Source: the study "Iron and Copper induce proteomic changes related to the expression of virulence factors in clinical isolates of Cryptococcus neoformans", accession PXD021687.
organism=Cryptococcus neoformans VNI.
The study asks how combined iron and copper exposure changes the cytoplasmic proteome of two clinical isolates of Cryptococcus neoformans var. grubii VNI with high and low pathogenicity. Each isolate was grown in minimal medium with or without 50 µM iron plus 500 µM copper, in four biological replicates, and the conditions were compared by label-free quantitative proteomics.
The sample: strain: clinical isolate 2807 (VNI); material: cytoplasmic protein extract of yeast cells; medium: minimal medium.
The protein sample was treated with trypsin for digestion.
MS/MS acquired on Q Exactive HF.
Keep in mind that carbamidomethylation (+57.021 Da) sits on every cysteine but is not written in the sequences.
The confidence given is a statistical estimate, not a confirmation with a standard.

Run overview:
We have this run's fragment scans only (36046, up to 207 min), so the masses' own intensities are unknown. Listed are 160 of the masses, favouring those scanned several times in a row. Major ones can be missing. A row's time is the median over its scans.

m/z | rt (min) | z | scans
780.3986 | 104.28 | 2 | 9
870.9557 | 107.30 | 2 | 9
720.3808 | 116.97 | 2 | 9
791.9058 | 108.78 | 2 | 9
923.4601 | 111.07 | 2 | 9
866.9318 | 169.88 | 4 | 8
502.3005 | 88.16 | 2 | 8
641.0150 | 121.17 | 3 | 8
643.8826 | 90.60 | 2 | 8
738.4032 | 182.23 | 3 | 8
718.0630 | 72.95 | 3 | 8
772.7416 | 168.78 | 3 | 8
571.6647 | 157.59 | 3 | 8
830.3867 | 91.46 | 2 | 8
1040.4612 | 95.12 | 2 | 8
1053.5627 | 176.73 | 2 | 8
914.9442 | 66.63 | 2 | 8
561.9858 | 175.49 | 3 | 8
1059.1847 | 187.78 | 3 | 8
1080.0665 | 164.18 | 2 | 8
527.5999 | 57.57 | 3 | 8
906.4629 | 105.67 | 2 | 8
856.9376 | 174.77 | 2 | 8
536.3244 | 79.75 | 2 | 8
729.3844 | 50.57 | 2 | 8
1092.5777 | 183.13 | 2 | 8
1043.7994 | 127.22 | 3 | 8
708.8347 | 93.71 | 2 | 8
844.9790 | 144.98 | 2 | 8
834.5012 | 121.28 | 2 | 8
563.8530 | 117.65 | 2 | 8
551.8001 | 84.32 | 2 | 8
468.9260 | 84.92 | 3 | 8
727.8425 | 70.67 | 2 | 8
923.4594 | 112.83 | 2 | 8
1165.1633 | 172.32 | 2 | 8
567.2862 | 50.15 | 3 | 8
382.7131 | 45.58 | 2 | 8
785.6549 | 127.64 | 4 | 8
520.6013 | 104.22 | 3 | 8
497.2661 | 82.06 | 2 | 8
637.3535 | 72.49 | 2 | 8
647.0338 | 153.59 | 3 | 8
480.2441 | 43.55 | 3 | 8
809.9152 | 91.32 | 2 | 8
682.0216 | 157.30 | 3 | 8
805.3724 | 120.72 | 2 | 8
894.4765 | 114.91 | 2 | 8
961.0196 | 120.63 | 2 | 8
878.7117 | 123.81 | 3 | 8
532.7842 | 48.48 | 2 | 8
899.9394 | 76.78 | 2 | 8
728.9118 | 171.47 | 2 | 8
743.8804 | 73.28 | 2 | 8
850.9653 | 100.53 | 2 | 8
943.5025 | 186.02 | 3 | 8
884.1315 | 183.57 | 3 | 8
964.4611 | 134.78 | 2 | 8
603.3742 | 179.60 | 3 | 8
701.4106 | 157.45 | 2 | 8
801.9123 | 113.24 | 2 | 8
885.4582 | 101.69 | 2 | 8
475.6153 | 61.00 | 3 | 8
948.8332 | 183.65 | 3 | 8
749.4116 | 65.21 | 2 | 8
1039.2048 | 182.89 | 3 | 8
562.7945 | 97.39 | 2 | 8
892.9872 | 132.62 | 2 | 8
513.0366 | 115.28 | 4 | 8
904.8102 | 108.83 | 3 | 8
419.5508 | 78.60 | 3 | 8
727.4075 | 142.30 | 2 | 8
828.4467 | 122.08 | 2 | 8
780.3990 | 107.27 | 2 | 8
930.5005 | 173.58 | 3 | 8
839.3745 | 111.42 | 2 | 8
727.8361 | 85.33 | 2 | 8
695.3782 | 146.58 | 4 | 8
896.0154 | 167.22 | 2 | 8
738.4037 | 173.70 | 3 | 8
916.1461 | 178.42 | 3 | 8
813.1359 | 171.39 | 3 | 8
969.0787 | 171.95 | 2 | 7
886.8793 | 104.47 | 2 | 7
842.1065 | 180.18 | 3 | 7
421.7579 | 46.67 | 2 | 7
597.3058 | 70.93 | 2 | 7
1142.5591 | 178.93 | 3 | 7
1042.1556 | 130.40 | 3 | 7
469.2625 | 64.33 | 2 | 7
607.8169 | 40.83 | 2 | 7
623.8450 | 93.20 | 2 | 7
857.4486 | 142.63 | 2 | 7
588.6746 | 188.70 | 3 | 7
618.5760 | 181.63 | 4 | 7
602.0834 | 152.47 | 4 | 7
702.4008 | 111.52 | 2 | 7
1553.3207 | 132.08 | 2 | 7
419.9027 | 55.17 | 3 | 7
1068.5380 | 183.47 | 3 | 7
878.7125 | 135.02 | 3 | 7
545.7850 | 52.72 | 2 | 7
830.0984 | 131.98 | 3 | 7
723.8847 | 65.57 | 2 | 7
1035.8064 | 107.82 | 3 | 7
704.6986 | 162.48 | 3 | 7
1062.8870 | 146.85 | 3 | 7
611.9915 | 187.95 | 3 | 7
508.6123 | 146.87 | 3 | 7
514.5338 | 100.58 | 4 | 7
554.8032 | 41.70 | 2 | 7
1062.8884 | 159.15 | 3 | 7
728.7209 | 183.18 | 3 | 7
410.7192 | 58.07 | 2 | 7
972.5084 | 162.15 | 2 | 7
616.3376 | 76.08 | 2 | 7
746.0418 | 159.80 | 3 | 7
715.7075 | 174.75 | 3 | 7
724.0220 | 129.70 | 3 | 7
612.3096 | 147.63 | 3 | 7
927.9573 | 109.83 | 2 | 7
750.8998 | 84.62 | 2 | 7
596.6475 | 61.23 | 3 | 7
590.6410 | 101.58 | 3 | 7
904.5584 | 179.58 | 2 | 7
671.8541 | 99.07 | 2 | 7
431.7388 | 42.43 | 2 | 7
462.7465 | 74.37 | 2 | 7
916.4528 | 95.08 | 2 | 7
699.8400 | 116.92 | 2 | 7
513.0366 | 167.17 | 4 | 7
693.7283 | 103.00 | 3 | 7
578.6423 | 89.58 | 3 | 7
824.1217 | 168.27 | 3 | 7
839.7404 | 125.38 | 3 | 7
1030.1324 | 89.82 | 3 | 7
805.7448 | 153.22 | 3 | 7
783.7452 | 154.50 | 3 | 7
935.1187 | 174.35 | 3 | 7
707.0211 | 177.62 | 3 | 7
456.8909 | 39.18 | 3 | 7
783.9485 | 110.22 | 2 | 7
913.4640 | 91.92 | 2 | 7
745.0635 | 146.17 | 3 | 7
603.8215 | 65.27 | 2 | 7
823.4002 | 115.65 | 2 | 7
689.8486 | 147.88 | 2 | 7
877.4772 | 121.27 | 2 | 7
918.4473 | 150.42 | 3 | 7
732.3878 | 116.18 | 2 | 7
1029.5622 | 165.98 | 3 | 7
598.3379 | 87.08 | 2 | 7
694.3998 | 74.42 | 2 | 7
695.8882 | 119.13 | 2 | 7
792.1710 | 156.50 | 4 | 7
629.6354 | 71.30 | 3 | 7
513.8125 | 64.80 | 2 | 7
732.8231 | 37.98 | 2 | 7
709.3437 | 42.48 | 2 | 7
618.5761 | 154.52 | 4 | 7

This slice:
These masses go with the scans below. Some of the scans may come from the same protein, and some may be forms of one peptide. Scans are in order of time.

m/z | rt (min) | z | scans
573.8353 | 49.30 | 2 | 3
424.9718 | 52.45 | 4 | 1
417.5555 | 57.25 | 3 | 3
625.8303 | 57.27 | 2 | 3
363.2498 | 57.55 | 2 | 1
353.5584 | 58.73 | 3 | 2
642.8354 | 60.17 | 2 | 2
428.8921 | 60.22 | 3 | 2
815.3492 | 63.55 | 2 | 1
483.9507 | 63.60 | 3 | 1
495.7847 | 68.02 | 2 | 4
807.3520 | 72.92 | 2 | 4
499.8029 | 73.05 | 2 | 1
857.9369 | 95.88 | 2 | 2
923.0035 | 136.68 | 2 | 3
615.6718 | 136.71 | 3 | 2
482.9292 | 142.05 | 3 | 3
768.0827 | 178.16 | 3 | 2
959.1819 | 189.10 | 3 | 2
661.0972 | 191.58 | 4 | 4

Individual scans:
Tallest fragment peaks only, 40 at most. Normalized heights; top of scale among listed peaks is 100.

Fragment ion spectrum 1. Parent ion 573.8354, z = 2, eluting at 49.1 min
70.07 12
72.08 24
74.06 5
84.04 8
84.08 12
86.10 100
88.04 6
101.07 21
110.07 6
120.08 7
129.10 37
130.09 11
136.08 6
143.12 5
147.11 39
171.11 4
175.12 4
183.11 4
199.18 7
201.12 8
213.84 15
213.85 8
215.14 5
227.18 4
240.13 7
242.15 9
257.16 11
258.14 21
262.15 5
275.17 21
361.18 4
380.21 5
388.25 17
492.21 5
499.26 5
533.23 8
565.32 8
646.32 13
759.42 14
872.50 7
Peak labels:
- y1, 147.11
- y2, 275.17
- y3, 388.25
- b4, 499.26
- b5, 646.32
- b6, 759.42
- b6++, 380.21
- b7, 872.50
- y1-H2O, 129.10
- y1-NH3, 130.09
- y2-H2O, 257.16
- y2-NH3, 258.14
- parent-NH3++, 565.32
- IL-CO internal, 199.18
- IL internal, 227.18
- LQ internal, 242.15
- immonium V, 72.08
- immonium E-H2O, 84.04
- immonium K-NH3, 84.08
- immonium L/I, 86.10
- immonium Q, 101.07
- immonium F, 120.08
Matches: {"RENVFILQK": "firm"}
Protein: Aldose reductase (CNAG_05521, J9VWX4)

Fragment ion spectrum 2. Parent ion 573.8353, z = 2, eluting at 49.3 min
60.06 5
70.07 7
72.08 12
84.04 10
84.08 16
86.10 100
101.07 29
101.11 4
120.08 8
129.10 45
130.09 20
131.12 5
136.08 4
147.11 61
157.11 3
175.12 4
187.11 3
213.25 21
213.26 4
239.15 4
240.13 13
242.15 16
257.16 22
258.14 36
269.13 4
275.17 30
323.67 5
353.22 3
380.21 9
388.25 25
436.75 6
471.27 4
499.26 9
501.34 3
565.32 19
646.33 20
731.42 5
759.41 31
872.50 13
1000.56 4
The same precursor as scan 1 and at about the same time. Shared peaks include that scan's b4, b5, b6, b6++, b7, y1, y2 and y3.
Peak labels:
- y1, 147.11
- y2, 275.17
- y3, 388.25
- y4, 501.34
- b4, 499.26
- b5, 646.33
- b5++, 323.67
- b6, 759.41
- b6++, 380.21
- b7, 872.50
- b7++, 436.75
- b8, 1000.56
- y1-H2O, 129.10
- y1-NH3, 130.09
- y2-H2O, 257.16
- y2-NH3, 258.14
- a4, 471.27
- a6, 731.42
- parent-NH3++, 565.32
- LQ internal, 242.15
- immonium V, 72.08
- immonium E-H2O, 84.04
- immonium K-NH3, 84.08
- immonium L/I, 86.10
- immonium Q, 101.07
- immonium K, 101.11
- immonium F, 120.08
Matches: {"RENVFILQK": "firm"}
Protein: Aldose reductase (CNAG_05521, J9VWX4)

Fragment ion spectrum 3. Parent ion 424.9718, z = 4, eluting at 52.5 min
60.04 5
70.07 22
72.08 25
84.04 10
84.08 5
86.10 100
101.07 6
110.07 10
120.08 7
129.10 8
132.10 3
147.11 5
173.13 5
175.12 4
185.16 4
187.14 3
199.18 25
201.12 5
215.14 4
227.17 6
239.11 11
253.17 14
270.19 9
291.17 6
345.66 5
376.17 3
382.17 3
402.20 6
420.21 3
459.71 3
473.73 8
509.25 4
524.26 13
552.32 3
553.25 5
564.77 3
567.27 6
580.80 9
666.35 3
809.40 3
Peak labels:
- y1, 175.12
- y4, 553.25
- y5++, 345.66
- y6++, 402.20
- y7++, 459.71
- y8++, 509.25
- b2, 270.19
- b5, 552.32
- y9-NH3++, 564.77
- b2-NH3, 253.17
- immonium P, 70.07
- immonium V, 72.08
- immonium Q-NH3, 84.04
- immonium L/I, 86.10
- immonium Q, 101.07
- immonium H, 110.07
- immonium F, 120.08
Matches: {"LRPGQQVDLHCFAR": "firm"}
Protein: DNA-directed RNA polymerases I and III subunit RPAC1 (CNAG_01179, J9VTD6)

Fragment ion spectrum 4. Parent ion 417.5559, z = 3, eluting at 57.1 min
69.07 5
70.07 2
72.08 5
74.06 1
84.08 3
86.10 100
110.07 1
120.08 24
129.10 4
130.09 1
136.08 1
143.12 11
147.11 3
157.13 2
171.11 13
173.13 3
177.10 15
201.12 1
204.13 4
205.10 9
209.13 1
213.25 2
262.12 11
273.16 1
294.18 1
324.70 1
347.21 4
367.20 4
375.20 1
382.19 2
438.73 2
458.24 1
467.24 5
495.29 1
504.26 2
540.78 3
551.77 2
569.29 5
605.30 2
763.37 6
Peak labels:
- y1, 147.11
- y1++, 74.06
- y2, 204.13
- y3, 367.20
- y4, 504.26
- y5, 605.30
- y7, 763.37
- y7++, 382.19
- y8++, 438.73
- y9++, 467.24
- y10++, 540.78
- y11++, 569.29
- b2, 171.11
- b4, 375.20
- y1-H2O, 129.10
- y1-NH3, 130.09
- y9-H2O++, 458.24
- a2, 143.12
- a4, 347.21
- GF-CO internal, 177.10
- GF internal, 205.10
- GFG internal, 262.12
- immonium K-NH3, 84.08
- immonium L/I, 86.10
- immonium H, 110.07
- immonium F, 120.08
- immonium Y, 136.08
Matches: {"IGFGLGTTHYGK": "firm"}
Protein: Aldose reductase (CNAG_05521, J9VWX4)

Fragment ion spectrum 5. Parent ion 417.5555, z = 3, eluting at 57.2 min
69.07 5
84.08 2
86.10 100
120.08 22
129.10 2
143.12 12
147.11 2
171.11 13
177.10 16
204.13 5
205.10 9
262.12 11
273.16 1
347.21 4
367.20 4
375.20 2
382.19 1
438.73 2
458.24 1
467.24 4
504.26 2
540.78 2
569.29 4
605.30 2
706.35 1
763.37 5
The same precursor as scan 4 and at about the same time. Shared peaks include scan 4's y4, y5, y7, y7++, y8++, y9++, y10++ and y11++.
Peak labels:
- y1, 147.11
- y2, 204.13
- y3, 367.20
- y4, 504.26
- y5, 605.30
- y6, 706.35
- y7, 763.37
- y7++, 382.19
- y8++, 438.73
- y9++, 467.24
- y10++, 540.78
- y11++, 569.29
- b2, 171.11
- b4, 375.20
- y1-H2O, 129.10
- y9-H2O++, 458.24
- a2, 143.12
- a4, 347.21
- GF-CO internal, 177.10
- GF internal, 205.10
- GFG internal, 262.12
- immonium K-NH3, 84.08
- immonium L/I, 86.10
- immonium F, 120.08
Matches: {"IGFGLGTTHYGK": "firm"}
Protein: Aldose reductase (CNAG_05521, J9VWX4)

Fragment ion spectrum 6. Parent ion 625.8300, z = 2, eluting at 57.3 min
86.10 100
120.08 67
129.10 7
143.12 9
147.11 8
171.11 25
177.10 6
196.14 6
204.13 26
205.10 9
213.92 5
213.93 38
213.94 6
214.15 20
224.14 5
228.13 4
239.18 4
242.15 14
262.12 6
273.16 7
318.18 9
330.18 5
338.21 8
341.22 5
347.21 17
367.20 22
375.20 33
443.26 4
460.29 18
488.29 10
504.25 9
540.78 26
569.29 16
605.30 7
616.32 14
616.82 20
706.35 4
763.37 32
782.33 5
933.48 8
The same neutral mass as scan 4, in a different charge state and at about the same time. Shared peaks include scan 4's y1, y2, y3, y4, y5, y7, y10++ and y11++.
Peak labels:
- y1, 147.11
- y2, 204.13
- y3, 367.20
- y4, 504.25
- y5, 605.30
- y6, 706.35
- y7, 763.37
- y9, 933.48
- y10++, 540.78
- y11++, 569.29
- b2, 171.11
- b3, 318.18
- b4, 375.20
- b5, 488.29
- y1-H2O, 129.10
- a2, 143.12
- a4, 347.21
- a5, 460.29
- parent-H2O++, 616.82
- GF-CO internal, 177.10
- GF internal, 205.10
- GLG internal, 228.13
- GFG internal, 262.12
- immonium L/I, 86.10
- immonium F, 120.08
Matches: {"IGFGLGTTHYGK": "firm"}
Protein: Aldose reductase (CNAG_05521, J9VWX4)

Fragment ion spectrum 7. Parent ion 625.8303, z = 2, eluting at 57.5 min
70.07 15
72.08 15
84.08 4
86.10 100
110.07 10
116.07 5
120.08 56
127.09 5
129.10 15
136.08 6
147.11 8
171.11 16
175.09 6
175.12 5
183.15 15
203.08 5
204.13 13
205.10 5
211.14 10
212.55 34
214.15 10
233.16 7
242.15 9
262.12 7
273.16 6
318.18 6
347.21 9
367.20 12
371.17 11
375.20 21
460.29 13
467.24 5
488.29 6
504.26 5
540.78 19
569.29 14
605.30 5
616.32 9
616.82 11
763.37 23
Same neutral mass as scan 4, at another charge and at about the same time. The peaks in common include that scan's y2, y3, y4, y5, y7, y9++, y10++ and y11++.
Peak labels:
- y1, 147.11
- y2, 204.13
- y3, 367.20
- y4, 504.26
- y5, 605.30
- y7, 763.37
- y9++, 467.24
- y10++, 540.78
- y11++, 569.29
- b2, 171.11
- b3, 318.18
- b4, 375.20
- b5, 488.29
- y1-H2O, 129.10
- a4, 347.21
- a5, 460.29
- parent-H2O++, 616.82
- GF internal, 205.10
- GFG internal, 262.12
- immonium K-NH3, 84.08
- immonium L/I, 86.10
- immonium H, 110.07
- immonium F, 120.08
- immonium Y, 136.08
Matches: {"IGFGLGTTHYGK": "firm"}
Protein: Aldose reductase (CNAG_05521, J9VWX4)

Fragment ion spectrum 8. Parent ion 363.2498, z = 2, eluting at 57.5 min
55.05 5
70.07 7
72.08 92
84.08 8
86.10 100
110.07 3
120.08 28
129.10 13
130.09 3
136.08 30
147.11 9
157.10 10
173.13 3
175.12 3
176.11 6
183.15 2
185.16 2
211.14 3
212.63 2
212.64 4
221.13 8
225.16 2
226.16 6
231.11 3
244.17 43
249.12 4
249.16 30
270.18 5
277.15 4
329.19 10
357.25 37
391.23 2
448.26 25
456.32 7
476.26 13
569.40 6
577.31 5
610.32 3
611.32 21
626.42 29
Peak labels:
- y1, 147.11
- y3, 357.25
- y4, 456.32
- y5, 569.40
- y6, 626.42
- b2, 157.10
- b3, 270.18
- y1-NH3, 130.09
- a2, 129.10
- PL-CO internal, 183.15
- PL internal, 211.14
- immonium P, 70.07
- immonium V, 72.08
- immonium K-NH3, 84.08
- immonium L/I, 86.10
Matches: {"VGLVPLK": "good", "VGLVLPK": "speculative"}
Two adjacent residues could be the other way round.
Protein: DNA-directed RNA polymerases I and III subunit RPAC1 (CNAG_01179, J9VTD6)

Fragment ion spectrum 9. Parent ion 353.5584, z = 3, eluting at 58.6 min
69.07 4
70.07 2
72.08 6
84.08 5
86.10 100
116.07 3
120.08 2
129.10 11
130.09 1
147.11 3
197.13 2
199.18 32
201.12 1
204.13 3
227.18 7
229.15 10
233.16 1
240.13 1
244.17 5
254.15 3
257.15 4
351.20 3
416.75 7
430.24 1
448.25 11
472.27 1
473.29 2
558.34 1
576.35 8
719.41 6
Peak labels: no assignments
Matches: not identified

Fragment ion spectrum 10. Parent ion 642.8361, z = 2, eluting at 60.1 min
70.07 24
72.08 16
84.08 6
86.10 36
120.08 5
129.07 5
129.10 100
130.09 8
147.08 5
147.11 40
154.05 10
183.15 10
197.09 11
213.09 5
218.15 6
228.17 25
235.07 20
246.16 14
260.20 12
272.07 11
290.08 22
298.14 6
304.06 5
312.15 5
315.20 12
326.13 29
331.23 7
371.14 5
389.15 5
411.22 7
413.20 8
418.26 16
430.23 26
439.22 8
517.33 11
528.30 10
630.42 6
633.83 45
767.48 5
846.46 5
Peak labels:
- y1, 147.11
- y2, 260.20
- y3, 331.23
- y4, 418.26
- y5, 517.33
- y6, 630.42
- y7, 767.48
- b2, 290.08
- b3, 389.15
- y1-H2O, 129.10
- y1-NH3, 130.09
- b2-H2O, 272.07
- b3-H2O, 371.14
- parent-H2O++, 633.83
- immonium V, 72.08
- immonium K-NH3, 84.08
- immonium L/I, 86.10
Matches: {"ECVEHLVSALK": "firm"}
Protein: Aldose reductase (CNAG_05521, J9VWX4)

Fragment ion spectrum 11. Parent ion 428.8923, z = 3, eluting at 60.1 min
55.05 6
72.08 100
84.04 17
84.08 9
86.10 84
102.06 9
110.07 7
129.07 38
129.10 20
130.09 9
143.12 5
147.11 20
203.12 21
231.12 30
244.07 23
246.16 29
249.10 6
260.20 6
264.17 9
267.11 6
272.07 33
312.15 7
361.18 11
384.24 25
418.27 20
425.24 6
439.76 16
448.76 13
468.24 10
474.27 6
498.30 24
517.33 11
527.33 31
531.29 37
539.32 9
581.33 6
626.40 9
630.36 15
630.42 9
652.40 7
Same neutral mass as scan 10, at another charge and at about the same time. The peaks in common include that scan's y1, y2, y4, y5 and y6.
Peak labels:
- y1, 147.11
- y2, 260.20
- y4, 418.27
- y5, 517.33
- y6, 630.42
- y7++, 384.24
- y8++, 448.76
- y9++, 498.30
- y1-H2O, 129.10
- y1-NH3, 130.09
- y8-H2O++, 439.76
- b2-H2O, 272.07
- a1, 102.06
- EH-H2O internal, 249.10
- EH internal, 267.11
- immonium V, 72.08
- immonium E-H2O, 84.04
- immonium K-NH3, 84.08
- immonium L/I, 86.10
- immonium H, 110.07
Matches: {"ECVEHLVSALK": "firm"}
Protein: Aldose reductase (CNAG_05521, J9VWX4)

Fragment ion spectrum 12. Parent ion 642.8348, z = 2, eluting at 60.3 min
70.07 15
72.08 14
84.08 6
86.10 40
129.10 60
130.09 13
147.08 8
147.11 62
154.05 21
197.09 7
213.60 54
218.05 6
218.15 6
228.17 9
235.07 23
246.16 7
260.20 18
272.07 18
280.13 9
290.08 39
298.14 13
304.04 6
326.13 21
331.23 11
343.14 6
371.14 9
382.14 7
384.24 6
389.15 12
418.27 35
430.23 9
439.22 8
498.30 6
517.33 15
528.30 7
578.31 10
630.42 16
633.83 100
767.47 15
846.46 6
Same neutral mass as scan 11, in a different charge state and at about the same time. Shared peaks include that scan's y1, y2, y4, y5, y6, y7++ and y9++.
Peak labels:
- y1, 147.11
- y2, 260.20
- y3, 331.23
- y4, 418.27
- y5, 517.33
- y6, 630.42
- y7, 767.47
- y7++, 384.24
- y9++, 498.30
- y10++, 578.31
- b2, 290.08
- b3, 389.15
- y1-H2O, 129.10
- y1-NH3, 130.09
- b2-H2O, 272.07
- b3-H2O, 371.14
- parent-H2O++, 633.83
- immonium V, 72.08
- immonium K-NH3, 84.08
- immonium L/I, 86.10
Matches: {"ECVEHLVSALK": "firm"}
Protein: Aldose reductase (CNAG_05521, J9VWX4)

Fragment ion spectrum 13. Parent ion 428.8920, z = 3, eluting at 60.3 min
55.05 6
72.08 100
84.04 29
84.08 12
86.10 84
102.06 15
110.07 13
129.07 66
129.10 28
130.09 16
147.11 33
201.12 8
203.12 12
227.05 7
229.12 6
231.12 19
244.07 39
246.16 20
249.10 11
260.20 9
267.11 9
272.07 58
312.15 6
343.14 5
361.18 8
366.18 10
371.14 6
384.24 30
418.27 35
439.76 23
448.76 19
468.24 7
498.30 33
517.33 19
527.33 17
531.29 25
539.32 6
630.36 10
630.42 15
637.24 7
The same neutral mass as scan 12, in a different charge state and at about the same time. Shared peaks include that scan's y1, y2, y4, y5, y6, y7++ and y9++.
Peak labels:
- y1, 147.11
- y2, 260.20
- y4, 418.27
- y5, 517.33
- y6, 630.42
- y7++, 384.24
- y8++, 448.76
- y9++, 498.30
- y1-H2O, 129.10
- y1-NH3, 130.09
- y4-NH3++, 201.12
- y8-H2O++, 439.76
- b2-H2O, 272.07
- b3-H2O, 371.14
- b5-H2O, 637.24
- a1, 102.06
- VE internal, 229.12
- EH-H2O internal, 249.10
- EH internal, 267.11
- VEH internal, 366.18
- immonium V, 72.08
- immonium E-H2O, 84.04
- immonium K-NH3, 84.08
- immonium L/I, 86.10
- immonium H, 110.07
Matches: {"ECVEHLVSALK": "firm"}
Protein: Aldose reductase (CNAG_05521, J9VWX4)

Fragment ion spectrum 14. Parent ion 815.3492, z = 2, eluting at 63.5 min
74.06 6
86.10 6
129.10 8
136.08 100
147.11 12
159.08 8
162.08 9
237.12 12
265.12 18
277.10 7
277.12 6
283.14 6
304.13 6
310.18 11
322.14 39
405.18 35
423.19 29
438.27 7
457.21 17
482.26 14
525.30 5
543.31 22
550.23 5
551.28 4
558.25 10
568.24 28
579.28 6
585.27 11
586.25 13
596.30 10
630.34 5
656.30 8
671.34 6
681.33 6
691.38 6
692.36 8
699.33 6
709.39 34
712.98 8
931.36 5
Peak labels:
- y1, 147.11
- y2, 310.18
- y3, 457.21
- y4, 585.27
- y5, 656.30
- y7, 931.36
- b2, 159.08
- b3, 322.14
- b4, 423.19
- b5, 586.25
- b6, 699.33
- y1-H2O, 129.10
- b3-H2O, 304.13
- b4-H2O, 405.18
- b5-H2O, 568.24
- b6-H2O, 681.33
- a1, 74.06
- a5, 558.25
- a6, 671.34
- YT-CO internal, 237.12
- YT internal, 265.12
- immonium L/I, 86.10
- immonium Y, 136.08
Matches: {"TGYTYIDCAQM(+15.99)YK": "firm"}
Protein: Aldose reductase (CNAG_05521, J9VWX4)

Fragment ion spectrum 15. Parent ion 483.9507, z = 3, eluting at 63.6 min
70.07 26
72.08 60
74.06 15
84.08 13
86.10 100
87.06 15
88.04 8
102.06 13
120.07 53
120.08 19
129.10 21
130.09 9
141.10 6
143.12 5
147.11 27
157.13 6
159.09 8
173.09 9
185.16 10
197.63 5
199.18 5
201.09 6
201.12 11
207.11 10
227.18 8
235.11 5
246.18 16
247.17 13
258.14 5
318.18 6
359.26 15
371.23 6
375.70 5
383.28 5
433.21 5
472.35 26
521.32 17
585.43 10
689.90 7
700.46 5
Peak labels:
- y1, 147.11
- y1++, 74.06
- y2, 246.18
- y3, 359.26
- y4, 472.35
- y5, 585.43
- y6, 700.46
- y12++, 689.90
- b5, 521.32
- b6++, 318.18
- b7++, 375.70
- b8++, 433.21
- y1-H2O, 129.10
- y1-NH3, 130.09
- a2, 141.10
- IL-CO internal, 199.18
- IL internal, 227.18
- immonium P, 70.07
- immonium V, 72.08
- immonium K-NH3, 84.08
- immonium L/I, 86.10
- immonium N, 87.06
- immonium D, 88.04
Matches: {"APRPVNDDILLVK": "firm"}
Protein: DNA-directed RNA polymerases I and III subunit RPAC1 (CNAG_01179, J9VTD6)

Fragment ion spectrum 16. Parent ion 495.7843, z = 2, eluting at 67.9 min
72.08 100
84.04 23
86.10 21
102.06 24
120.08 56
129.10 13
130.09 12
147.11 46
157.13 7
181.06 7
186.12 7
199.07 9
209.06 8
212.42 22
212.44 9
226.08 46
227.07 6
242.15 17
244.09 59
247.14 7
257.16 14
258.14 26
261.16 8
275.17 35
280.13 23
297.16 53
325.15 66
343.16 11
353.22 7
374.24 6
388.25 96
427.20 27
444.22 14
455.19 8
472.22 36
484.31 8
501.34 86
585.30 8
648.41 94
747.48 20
Against scan 2, this peptide measures about 156.10 Da lighter. The peaks in common include that scan's y1, y2, y3 and y4. Shifted by that mass: that scan's b4 to 343.16 (b3 here).
Peak labels:
- y1, 147.11
- y2, 275.17
- y3, 388.25
- y4, 501.34
- y5, 648.41
- y6, 747.48
- y6++, 374.24
- b2, 244.09
- b3, 343.16
- y1-H2O, 129.10
- y1-NH3, 130.09
- y2-H2O, 257.16
- y2-NH3, 258.14
- y4-NH3, 484.31
- b2-H2O, 226.08
- b2-NH3, 227.07
- b3-H2O, 325.15
- b4-H2O, 472.22
- b5-H2O, 585.30
- a1, 102.06
- LQ internal, 242.15
- VF internal, 247.14
- FI internal, 261.16
- immonium V, 72.08
- immonium E-H2O, 84.04
- immonium L/I, 86.10
- immonium F, 120.08
Matches: {"ENVFILQK": "firm"}
Protein: Aldose reductase (CNAG_05521, J9VWX4)

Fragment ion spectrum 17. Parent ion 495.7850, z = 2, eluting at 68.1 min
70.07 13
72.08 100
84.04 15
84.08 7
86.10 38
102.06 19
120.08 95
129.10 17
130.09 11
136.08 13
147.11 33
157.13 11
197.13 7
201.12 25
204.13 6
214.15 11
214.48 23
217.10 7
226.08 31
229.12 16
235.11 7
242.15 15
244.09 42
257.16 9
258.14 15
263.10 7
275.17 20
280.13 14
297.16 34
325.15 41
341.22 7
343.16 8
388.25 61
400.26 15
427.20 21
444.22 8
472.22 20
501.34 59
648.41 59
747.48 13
Same precursor as scan 16 and at about the same time. Recurring here: that scan's b2, b3, y1, y2, y3, y4, y5 and y6.
Peak labels:
- y1, 147.11
- y2, 275.17
- y3, 388.25
- y4, 501.34
- y5, 648.41
- y6, 747.48
- b2, 244.09
- b3, 343.16
- y1-H2O, 129.10
- y1-NH3, 130.09
- y2-H2O, 257.16
- y2-NH3, 258.14
- b2-H2O, 226.08
- b3-H2O, 325.15
- b4-H2O, 472.22
- a1, 102.06
- LQ-CO internal, 214.15
- LQ internal, 242.15
- immonium V, 72.08
- immonium E-H2O, 84.04
- immonium K-NH3, 84.08
- immonium L/I, 86.10
- immonium F, 120.08
Matches: {"ENVFILQK": "firm"}
Protein: Aldose reductase (CNAG_05521, J9VWX4)

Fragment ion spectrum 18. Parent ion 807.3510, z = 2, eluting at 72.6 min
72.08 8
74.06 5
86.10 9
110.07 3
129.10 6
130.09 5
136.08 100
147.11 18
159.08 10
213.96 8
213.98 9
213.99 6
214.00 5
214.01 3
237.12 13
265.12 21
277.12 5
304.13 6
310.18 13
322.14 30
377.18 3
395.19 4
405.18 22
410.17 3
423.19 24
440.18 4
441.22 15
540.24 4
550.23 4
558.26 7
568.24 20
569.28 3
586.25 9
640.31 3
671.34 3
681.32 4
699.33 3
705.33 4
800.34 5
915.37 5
Against scan 14, this peptide measures about 16.00 Da lighter. The peaks in common include scan 14's b2, b3, b4, b5, b6, y1 and y2. Shifted by that mass: scan 14's y3 to 441.22, y4 to 569.28, y5 to 640.31, y7 to 915.37.
Peak labels:
- y1, 147.11
- y2, 310.18
- y3, 441.22
- y4, 569.28
- y5, 640.31
- y6, 800.34
- y7, 915.37
- b2, 159.08
- b3, 322.14
- b4, 423.19
- b5, 586.25
- b6, 699.33
- y1-H2O, 129.10
- y1-NH3, 130.09
- b3-H2O, 304.13
- b4-H2O, 405.18
- b5-H2O, 568.24
- b6-H2O, 681.32
- a1, 74.06
- a4, 395.19
- a5, 558.26
- a6, 671.34
- YT-CO internal, 237.12
- YT internal, 265.12
- immonium L/I, 86.10
- immonium Y, 136.08
Matches: {"TGYTYIDCAQMYK": "firm"}
Protein: Aldose reductase (CNAG_05521, J9VWX4)

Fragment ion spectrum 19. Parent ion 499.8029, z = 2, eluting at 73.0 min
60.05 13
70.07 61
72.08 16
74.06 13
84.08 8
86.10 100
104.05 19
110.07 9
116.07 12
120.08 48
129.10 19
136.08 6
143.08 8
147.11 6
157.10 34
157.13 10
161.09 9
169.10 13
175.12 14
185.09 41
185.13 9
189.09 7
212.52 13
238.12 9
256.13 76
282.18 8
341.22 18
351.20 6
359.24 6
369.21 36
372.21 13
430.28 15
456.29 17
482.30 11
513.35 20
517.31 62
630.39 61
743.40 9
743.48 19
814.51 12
Peak labels:
- y1, 175.12
- y3, 359.24
- y4, 430.28
- y5, 517.31
- y6, 630.39
- y7, 743.48
- y8, 814.51
- y9++, 456.29
- b2, 185.09
- b3, 256.13
- b4, 369.21
- b5, 482.30
- b3-H2O, 238.12
- b4-H2O, 351.20
- a1, 60.05
- a2, 157.10
- a4, 341.22
- AA internal, 143.08
- AL-CO internal, 157.13
- PA internal, 169.10
- AL internal, 185.13
- PAL internal, 282.18
- immonium P, 70.07
- immonium L/I, 86.10
Matches: {"SPALLSAALR": "firm"}
Protein: Prephenate dehydrogenase [NADP(+)] (CNAG_01997, J9VXP6)

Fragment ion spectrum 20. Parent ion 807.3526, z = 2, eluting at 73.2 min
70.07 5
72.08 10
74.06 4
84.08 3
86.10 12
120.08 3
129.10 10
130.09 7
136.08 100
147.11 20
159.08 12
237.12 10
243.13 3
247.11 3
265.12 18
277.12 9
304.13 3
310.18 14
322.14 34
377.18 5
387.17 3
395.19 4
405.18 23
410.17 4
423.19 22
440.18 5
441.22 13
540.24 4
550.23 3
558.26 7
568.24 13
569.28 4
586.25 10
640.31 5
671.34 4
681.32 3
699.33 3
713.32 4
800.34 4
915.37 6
Same precursor as scan 18. Recurring here: that scan's b6, y1, y2, y3, y4, y5, y6 and y7.
Peak labels:
- y1, 147.11
- y2, 310.18
- y3, 441.22
- y4, 569.28
- y5, 640.31
- y6, 800.34
- y7, 915.37
- b2, 159.08
- b3, 322.14
- b4, 423.19
- b5, 586.25
- b6, 699.33
- y1-H2O, 129.10
- y1-NH3, 130.09
- b3-H2O, 304.13
- b4-H2O, 405.18
- b5-H2O, 568.24
- b6-H2O, 681.32
- a1, 74.06
- a4, 395.19
- a5, 558.26
- a6, 671.34
- YT-CO internal, 237.12
- YT-H2O internal, 247.11
- YT internal, 265.12
- immonium K-NH3, 84.08
- immonium L/I, 86.10
- immonium Y, 136.08
Matches: {"TGYTYIDCAQMYK": "firm"}
Protein: Aldose reductase (CNAG_05521, J9VWX4)

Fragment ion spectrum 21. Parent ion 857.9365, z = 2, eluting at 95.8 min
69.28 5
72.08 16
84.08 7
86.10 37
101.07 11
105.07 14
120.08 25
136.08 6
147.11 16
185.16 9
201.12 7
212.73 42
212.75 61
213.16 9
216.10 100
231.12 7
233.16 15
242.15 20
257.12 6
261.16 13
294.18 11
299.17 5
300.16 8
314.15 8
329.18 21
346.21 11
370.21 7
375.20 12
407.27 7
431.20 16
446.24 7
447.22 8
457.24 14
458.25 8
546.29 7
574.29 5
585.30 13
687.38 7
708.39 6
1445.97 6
Peak labels:
- y1, 147.11
- y2, 294.18
- y3, 407.27
- y6, 708.39
- b2, 216.10
- b3, 329.18
- b4, 457.24
- b5, 585.30
- LF-CO internal, 233.16
- QI internal, 242.15
- QQ internal, 257.12
- LF internal, 261.16
- QIQ internal, 370.21
- immonium K-NH3, 84.08
- immonium L/I, 86.10
- immonium Q, 101.07
- immonium F, 120.08
- immonium Y, 136.08
Matches: {"SQIQQYATSATELFK": "firm"}
Protein: Prephenate dehydrogenase [NADP(+)] (CNAG_01997, J9VXP6)

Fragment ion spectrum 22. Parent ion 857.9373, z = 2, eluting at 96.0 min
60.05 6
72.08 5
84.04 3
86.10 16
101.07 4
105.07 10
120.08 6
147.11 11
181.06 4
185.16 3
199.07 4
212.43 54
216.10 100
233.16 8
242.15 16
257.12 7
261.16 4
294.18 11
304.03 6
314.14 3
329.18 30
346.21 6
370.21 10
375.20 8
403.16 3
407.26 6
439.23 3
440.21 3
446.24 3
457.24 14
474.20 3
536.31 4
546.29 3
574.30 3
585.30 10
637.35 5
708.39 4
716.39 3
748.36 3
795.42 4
The same precursor as scan 21 and at about the same time. Recurring here: scan 21's b2, b3, b4, b5, y1, y2, y3 and y6.
Peak labels:
- y1, 147.11
- y2, 294.18
- y3, 407.26
- y4, 536.31
- y5, 637.35
- y6, 708.39
- y7, 795.42
- b2, 216.10
- b3, 329.18
- b4, 457.24
- b5, 585.30
- b6, 748.36
- b2-NH3, 199.07
- b4-H2O, 439.23
- b4-NH3, 440.21
- a1, 60.05
- LF-CO internal, 233.16
- QI internal, 242.15
- QQ internal, 257.12
- LF internal, 261.16
- QIQ internal, 370.21
- immonium E-H2O, 84.04
- immonium L/I, 86.10
- immonium Q, 101.07
- immonium F, 120.08
Matches: {"SQIQQYATSATELFK": "firm"}
Protein: Prephenate dehydrogenase [NADP(+)] (CNAG_01997, J9VXP6)

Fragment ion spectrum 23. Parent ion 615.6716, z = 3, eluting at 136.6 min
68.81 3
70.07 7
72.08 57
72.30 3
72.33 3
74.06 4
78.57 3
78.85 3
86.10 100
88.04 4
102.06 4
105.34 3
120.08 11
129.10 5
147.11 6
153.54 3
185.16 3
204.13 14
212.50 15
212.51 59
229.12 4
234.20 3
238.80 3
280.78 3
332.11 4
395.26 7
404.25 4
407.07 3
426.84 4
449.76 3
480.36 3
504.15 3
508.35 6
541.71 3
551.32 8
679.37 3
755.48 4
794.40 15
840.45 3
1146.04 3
Peak labels:
- y1, 147.11
- y1++, 74.06
- y2, 204.13
- y4, 404.25
- y5, 551.32
- y6, 679.37
- y7, 794.40
- b4, 395.26
- b5, 508.35
- y1-H2O, 129.10
- LD internal, 229.12
- SED internal, 332.11
- immonium P, 70.07
- immonium V, 72.08
- immonium L/I, 86.10
- immonium D, 88.04
- immonium E, 102.06
- immonium F, 120.08
Matches: {"APILLSEDVLDQFSLGK": "firm"}
Protein: Prephenate dehydrogenase [NADP(+)] (CNAG_01997, J9VXP6)

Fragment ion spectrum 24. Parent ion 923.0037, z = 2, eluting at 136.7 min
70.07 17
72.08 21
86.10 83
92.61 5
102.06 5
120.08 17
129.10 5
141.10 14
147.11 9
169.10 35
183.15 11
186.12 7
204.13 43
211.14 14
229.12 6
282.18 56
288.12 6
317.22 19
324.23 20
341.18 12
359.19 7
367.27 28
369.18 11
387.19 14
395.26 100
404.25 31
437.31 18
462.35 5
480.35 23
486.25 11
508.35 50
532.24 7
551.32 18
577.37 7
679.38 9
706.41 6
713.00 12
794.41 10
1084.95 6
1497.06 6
Same neutral mass as scan 23, in a different charge state and at about the same time. Shared peaks include scan 23's b4, b5, y1, y2, y4, y5, y6 and y7.
Peak labels:
- y1, 147.11
- y2, 204.13
- y3, 317.22
- y4, 404.25
- y5, 551.32
- y6, 679.38
- y7, 794.41
- b2, 169.10
- b3, 282.18
- b4, 395.26
- b5, 508.35
- y1-H2O, 129.10
- y2-H2O, 186.12
- b6-H2O, 577.37
- b7-H2O, 706.41
- a2, 141.10
- a4, 367.27
- a5, 480.35
- PI-CO internal, 183.15
- PI internal, 211.14
- LD internal, 229.12
- PIL internal, 324.23
- PILL internal, 437.31
- immonium P, 70.07
- immonium V, 72.08
- immonium L/I, 86.10
- immonium E, 102.06
- immonium F, 120.08
Matches: {"APILLSEDVLDQFSLGK": "firm"}
Protein: Prephenate dehydrogenase [NADP(+)] (CNAG_01997, J9VXP6)

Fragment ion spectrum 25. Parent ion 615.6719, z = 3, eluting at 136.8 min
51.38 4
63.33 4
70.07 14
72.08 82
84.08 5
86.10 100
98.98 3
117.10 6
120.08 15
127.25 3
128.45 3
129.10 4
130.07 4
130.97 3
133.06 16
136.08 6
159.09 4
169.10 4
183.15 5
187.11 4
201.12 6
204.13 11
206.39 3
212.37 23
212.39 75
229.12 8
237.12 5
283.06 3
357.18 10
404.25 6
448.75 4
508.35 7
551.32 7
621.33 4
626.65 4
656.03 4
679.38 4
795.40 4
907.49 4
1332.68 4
Same precursor as scan 23 and at about the same time. Shared peaks include that scan's b5, y2, y4, y5 and y6.
Peak labels:
- y2, 204.13
- y4, 404.25
- y5, 551.32
- y6, 679.38
- y8, 907.49
- b2, 169.10
- b5, 508.35
- y1-H2O, 129.10
- y2-NH3, 187.11
- LS internal, 201.12
- LD internal, 229.12
- LDQ internal, 357.18
- immonium P, 70.07
- immonium V, 72.08
- immonium K-NH3, 84.08
- immonium L/I, 86.10
- immonium F, 120.08
Matches: {"APILLSEDVLDQFSLGK": "good"}
Protein: Prephenate dehydrogenase [NADP(+)] (CNAG_01997, J9VXP6)

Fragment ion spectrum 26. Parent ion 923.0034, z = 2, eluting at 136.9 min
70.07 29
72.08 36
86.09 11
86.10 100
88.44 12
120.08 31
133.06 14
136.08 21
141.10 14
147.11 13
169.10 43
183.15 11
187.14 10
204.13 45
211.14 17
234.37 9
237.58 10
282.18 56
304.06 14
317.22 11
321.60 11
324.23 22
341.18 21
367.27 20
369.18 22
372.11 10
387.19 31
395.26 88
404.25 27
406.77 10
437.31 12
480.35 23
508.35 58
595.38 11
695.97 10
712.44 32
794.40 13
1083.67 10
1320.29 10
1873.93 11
The same precursor as scan 24 and at about the same time. Shared peaks include that scan's b3, b4, b5, y1, y2, y3, y4 and y7.
Peak labels:
- y1, 147.11
- y2, 204.13
- y3, 317.22
- y4, 404.25
- y7, 794.40
- b2, 169.10
- b3, 282.18
- b4, 395.26
- b5, 508.35
- b6, 595.38
- a2, 141.10
- a4, 367.27
- a5, 480.35
- PI-CO internal, 183.15
- PI internal, 211.14
- PIL internal, 324.23
- PILL internal, 437.31
- immonium P, 70.07
- immonium V, 72.08
- immonium L/I, 86.10
- immonium F, 120.08
Matches: {"APILLSEDVLDQFSLGK": "firm"}
Protein: Prephenate dehydrogenase [NADP(+)] (CNAG_01997, J9VXP6)

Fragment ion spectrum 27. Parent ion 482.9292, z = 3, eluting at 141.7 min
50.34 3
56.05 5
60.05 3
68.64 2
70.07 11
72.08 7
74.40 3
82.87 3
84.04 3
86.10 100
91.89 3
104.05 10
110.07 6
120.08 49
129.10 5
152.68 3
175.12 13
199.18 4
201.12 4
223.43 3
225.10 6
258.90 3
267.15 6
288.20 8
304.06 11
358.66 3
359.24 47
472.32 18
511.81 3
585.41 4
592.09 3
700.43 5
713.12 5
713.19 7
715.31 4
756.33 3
Peak labels: no assignments
Matches: none found

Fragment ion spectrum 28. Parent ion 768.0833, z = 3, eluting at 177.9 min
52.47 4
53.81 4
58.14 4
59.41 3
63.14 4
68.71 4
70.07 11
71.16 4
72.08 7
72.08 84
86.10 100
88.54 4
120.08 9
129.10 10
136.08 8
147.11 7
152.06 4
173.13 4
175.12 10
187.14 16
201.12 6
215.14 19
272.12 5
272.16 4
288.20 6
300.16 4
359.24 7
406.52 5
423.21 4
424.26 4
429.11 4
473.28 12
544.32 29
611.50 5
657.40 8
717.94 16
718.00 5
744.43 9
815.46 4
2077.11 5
Peak labels:
- y1, 175.12
- y2, 288.20
- y3, 359.24
- y4, 473.28
- y5, 544.32
- y6, 657.40
- y7, 744.43
- b2, 215.14
- a2, 187.14
- SI-CO internal, 173.13
- SI internal, 201.12
- GVD internal, 272.12
- ASI internal, 272.16
- immonium P, 70.07
- immonium V, 72.08
- immonium L/I, 86.10
- immonium F, 120.08
Matches: {"LTPSTIEFDLVGVDASIANALR": "good"}
Protein: DNA-directed RNA polymerases I and III subunit RPAC1 (CNAG_01179, J9VTD6)

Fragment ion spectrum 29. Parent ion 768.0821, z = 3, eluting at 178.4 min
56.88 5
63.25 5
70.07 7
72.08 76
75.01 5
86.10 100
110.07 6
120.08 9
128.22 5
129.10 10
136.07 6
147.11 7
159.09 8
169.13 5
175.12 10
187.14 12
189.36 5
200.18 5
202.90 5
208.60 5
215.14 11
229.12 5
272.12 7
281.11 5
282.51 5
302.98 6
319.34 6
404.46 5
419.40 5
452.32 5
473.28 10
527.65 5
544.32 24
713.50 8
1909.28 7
Same precursor as scan 28 and at about the same time. The peaks in common include that scan's b2, y1, y4 and y5.
Peak labels:
- y1, 175.12
- y4, 473.28
- y5, 544.32
- b2, 215.14
- a2, 187.14
- DL internal, 229.12
- GVD internal, 272.12
- immonium P, 70.07
- immonium V, 72.08
- immonium L/I, 86.10
- immonium F, 120.08
Matches: {"LTPSTIEFDLVGVDASIANALR": "tentative"}
Protein: DNA-directed RNA polymerases I and III subunit RPAC1 (CNAG_01179, J9VTD6), if the peptide is right

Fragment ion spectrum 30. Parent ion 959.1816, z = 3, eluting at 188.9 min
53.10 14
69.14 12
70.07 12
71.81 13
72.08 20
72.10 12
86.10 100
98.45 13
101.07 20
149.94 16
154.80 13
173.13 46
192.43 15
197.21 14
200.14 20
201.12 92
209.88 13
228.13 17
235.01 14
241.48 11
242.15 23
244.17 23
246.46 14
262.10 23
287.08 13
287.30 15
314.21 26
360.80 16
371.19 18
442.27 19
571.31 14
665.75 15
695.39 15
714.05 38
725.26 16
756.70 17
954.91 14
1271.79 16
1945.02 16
Peak labels:
- y2, 244.17
- b2, 201.12
- b3, 314.21
- b4, 442.27
- b5, 571.31
- a2, 173.13
- LQ internal, 242.15
- LQE internal, 371.19
- immonium P, 70.07
- immonium V, 72.08
- immonium L/I, 86.10
- immonium Q, 101.07
Matches: {"SLLQEMGIDYVDLYLLHSPLLFAPK": "tentative"}
Protein: Aldose reductase (CNAG_05521, J9VWX4), if the peptide is right

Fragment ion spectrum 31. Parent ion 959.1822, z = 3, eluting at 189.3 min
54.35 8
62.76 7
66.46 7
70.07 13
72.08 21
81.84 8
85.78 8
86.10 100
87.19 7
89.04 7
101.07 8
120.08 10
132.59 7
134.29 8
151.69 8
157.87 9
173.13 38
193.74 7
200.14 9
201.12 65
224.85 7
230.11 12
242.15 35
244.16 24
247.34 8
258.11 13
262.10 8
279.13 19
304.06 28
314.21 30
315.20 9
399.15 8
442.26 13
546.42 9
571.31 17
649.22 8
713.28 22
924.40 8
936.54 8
Peak labels:
- y2, 244.16
- y3, 315.20
- b2, 201.12
- b3, 314.21
- b4, 442.26
- b5, 571.31
- a2, 173.13
- QE-CO internal, 230.11
- LQ internal, 242.15
- QE internal, 258.11
- immonium P, 70.07
- immonium V, 72.08
- immonium L/I, 86.10
- immonium Q, 101.07
- immonium F, 120.08
Matches: {"SLLQEMGIDYVDLYLLHSPLLFAPK": "good"}
Protein: Aldose reductase (CNAG_05521, J9VWX4)

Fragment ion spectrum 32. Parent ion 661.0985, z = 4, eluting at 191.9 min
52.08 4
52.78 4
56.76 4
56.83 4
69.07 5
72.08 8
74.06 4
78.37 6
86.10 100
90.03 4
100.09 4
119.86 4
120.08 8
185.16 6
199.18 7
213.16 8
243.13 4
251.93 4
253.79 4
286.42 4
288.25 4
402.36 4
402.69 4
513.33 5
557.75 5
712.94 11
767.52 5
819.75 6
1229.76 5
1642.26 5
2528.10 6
Peak labels: no assignments
Matches: unidentified

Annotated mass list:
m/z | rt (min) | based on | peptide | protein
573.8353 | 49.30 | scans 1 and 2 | RENVFILQK | Aldose reductase (J9VWX4)
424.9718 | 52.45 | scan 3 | LRPGQQVDLHCFAR | DNA-directed RNA polymerases I and III subunit RPAC1 (J9VTD6)
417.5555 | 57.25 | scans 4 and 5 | IGFGLGTTHYGK | Aldose reductase (J9VWX4)
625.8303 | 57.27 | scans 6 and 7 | IGFGLGTTHYGK | Aldose reductase (J9VWX4)
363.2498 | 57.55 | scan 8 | VGLVPLK | DNA-directed RNA polymerases I and III subunit RPAC1 (J9VTD6)
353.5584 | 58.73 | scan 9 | not assigned | -
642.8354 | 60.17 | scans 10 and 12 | ECVEHLVSALK | Aldose reductase (J9VWX4)
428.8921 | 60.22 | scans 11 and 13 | ECVEHLVSALK | Aldose reductase (J9VWX4)
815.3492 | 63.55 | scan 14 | TGYTYIDCAQM(+15.99)YK | Aldose reductase (J9VWX4)
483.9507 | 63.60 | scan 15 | APRPVNDDILLVK | DNA-directed RNA polymerases I and III subunit RPAC1 (J9VTD6)
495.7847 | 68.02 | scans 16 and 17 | ENVFILQK | Aldose reductase (J9VWX4)
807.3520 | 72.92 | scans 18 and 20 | TGYTYIDCAQMYK | Aldose reductase (J9VWX4)
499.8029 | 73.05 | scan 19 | SPALLSAALR | Prephenate dehydrogenase [NADP(+)] (J9VXP6)
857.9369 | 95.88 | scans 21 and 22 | SQIQQYATSATELFK | Prephenate dehydrogenase [NADP(+)] (J9VXP6)
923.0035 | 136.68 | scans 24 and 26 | APILLSEDVLDQFSLGK | Prephenate dehydrogenase [NADP(+)] (J9VXP6)
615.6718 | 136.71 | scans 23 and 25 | APILLSEDVLDQFSLGK | Prephenate dehydrogenase [NADP(+)] (J9VXP6)
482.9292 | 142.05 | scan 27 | not assigned | -
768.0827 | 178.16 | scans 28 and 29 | LTPSTIEFDLVGVDASIANALR | DNA-directed RNA polymerases I and III subunit RPAC1 (J9VTD6)
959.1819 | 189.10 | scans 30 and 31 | SLLQEMGIDYVDLYLLHSPLLFAPK | Aldose reductase (J9VWX4)
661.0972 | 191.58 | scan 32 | not assigned | -

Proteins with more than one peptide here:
- Scans 1, 2, 4, 5, 6, 7, 10, 11, 12, 13, 14, 16, 17, 18, 20 and 31: 6 peptides of Aldose reductase (CNAG_05521, J9VWX4). These scans cover residues 17-52, 68-76 and 96-120 of its 295 residues. Scan 30 may belong here too.
- Scans 3, 8, 15 and 28: 4 peptides of DNA-directed RNA polymerases I and III subunit RPAC1 (CNAG_01179, J9VTD6). These scans cover residues 54-75, 108-114 and 187-213 of its 350 residues. Scan 29 may belong here too.
- Scans 19, 21, 22, 23, 24, 25 and 26: 3 peptides of Prephenate dehydrogenase [NADP(+)] (CNAG_01997, J9VXP6). These scans cover residues 243-257, 295-311 and 366-375 of its 445 residues.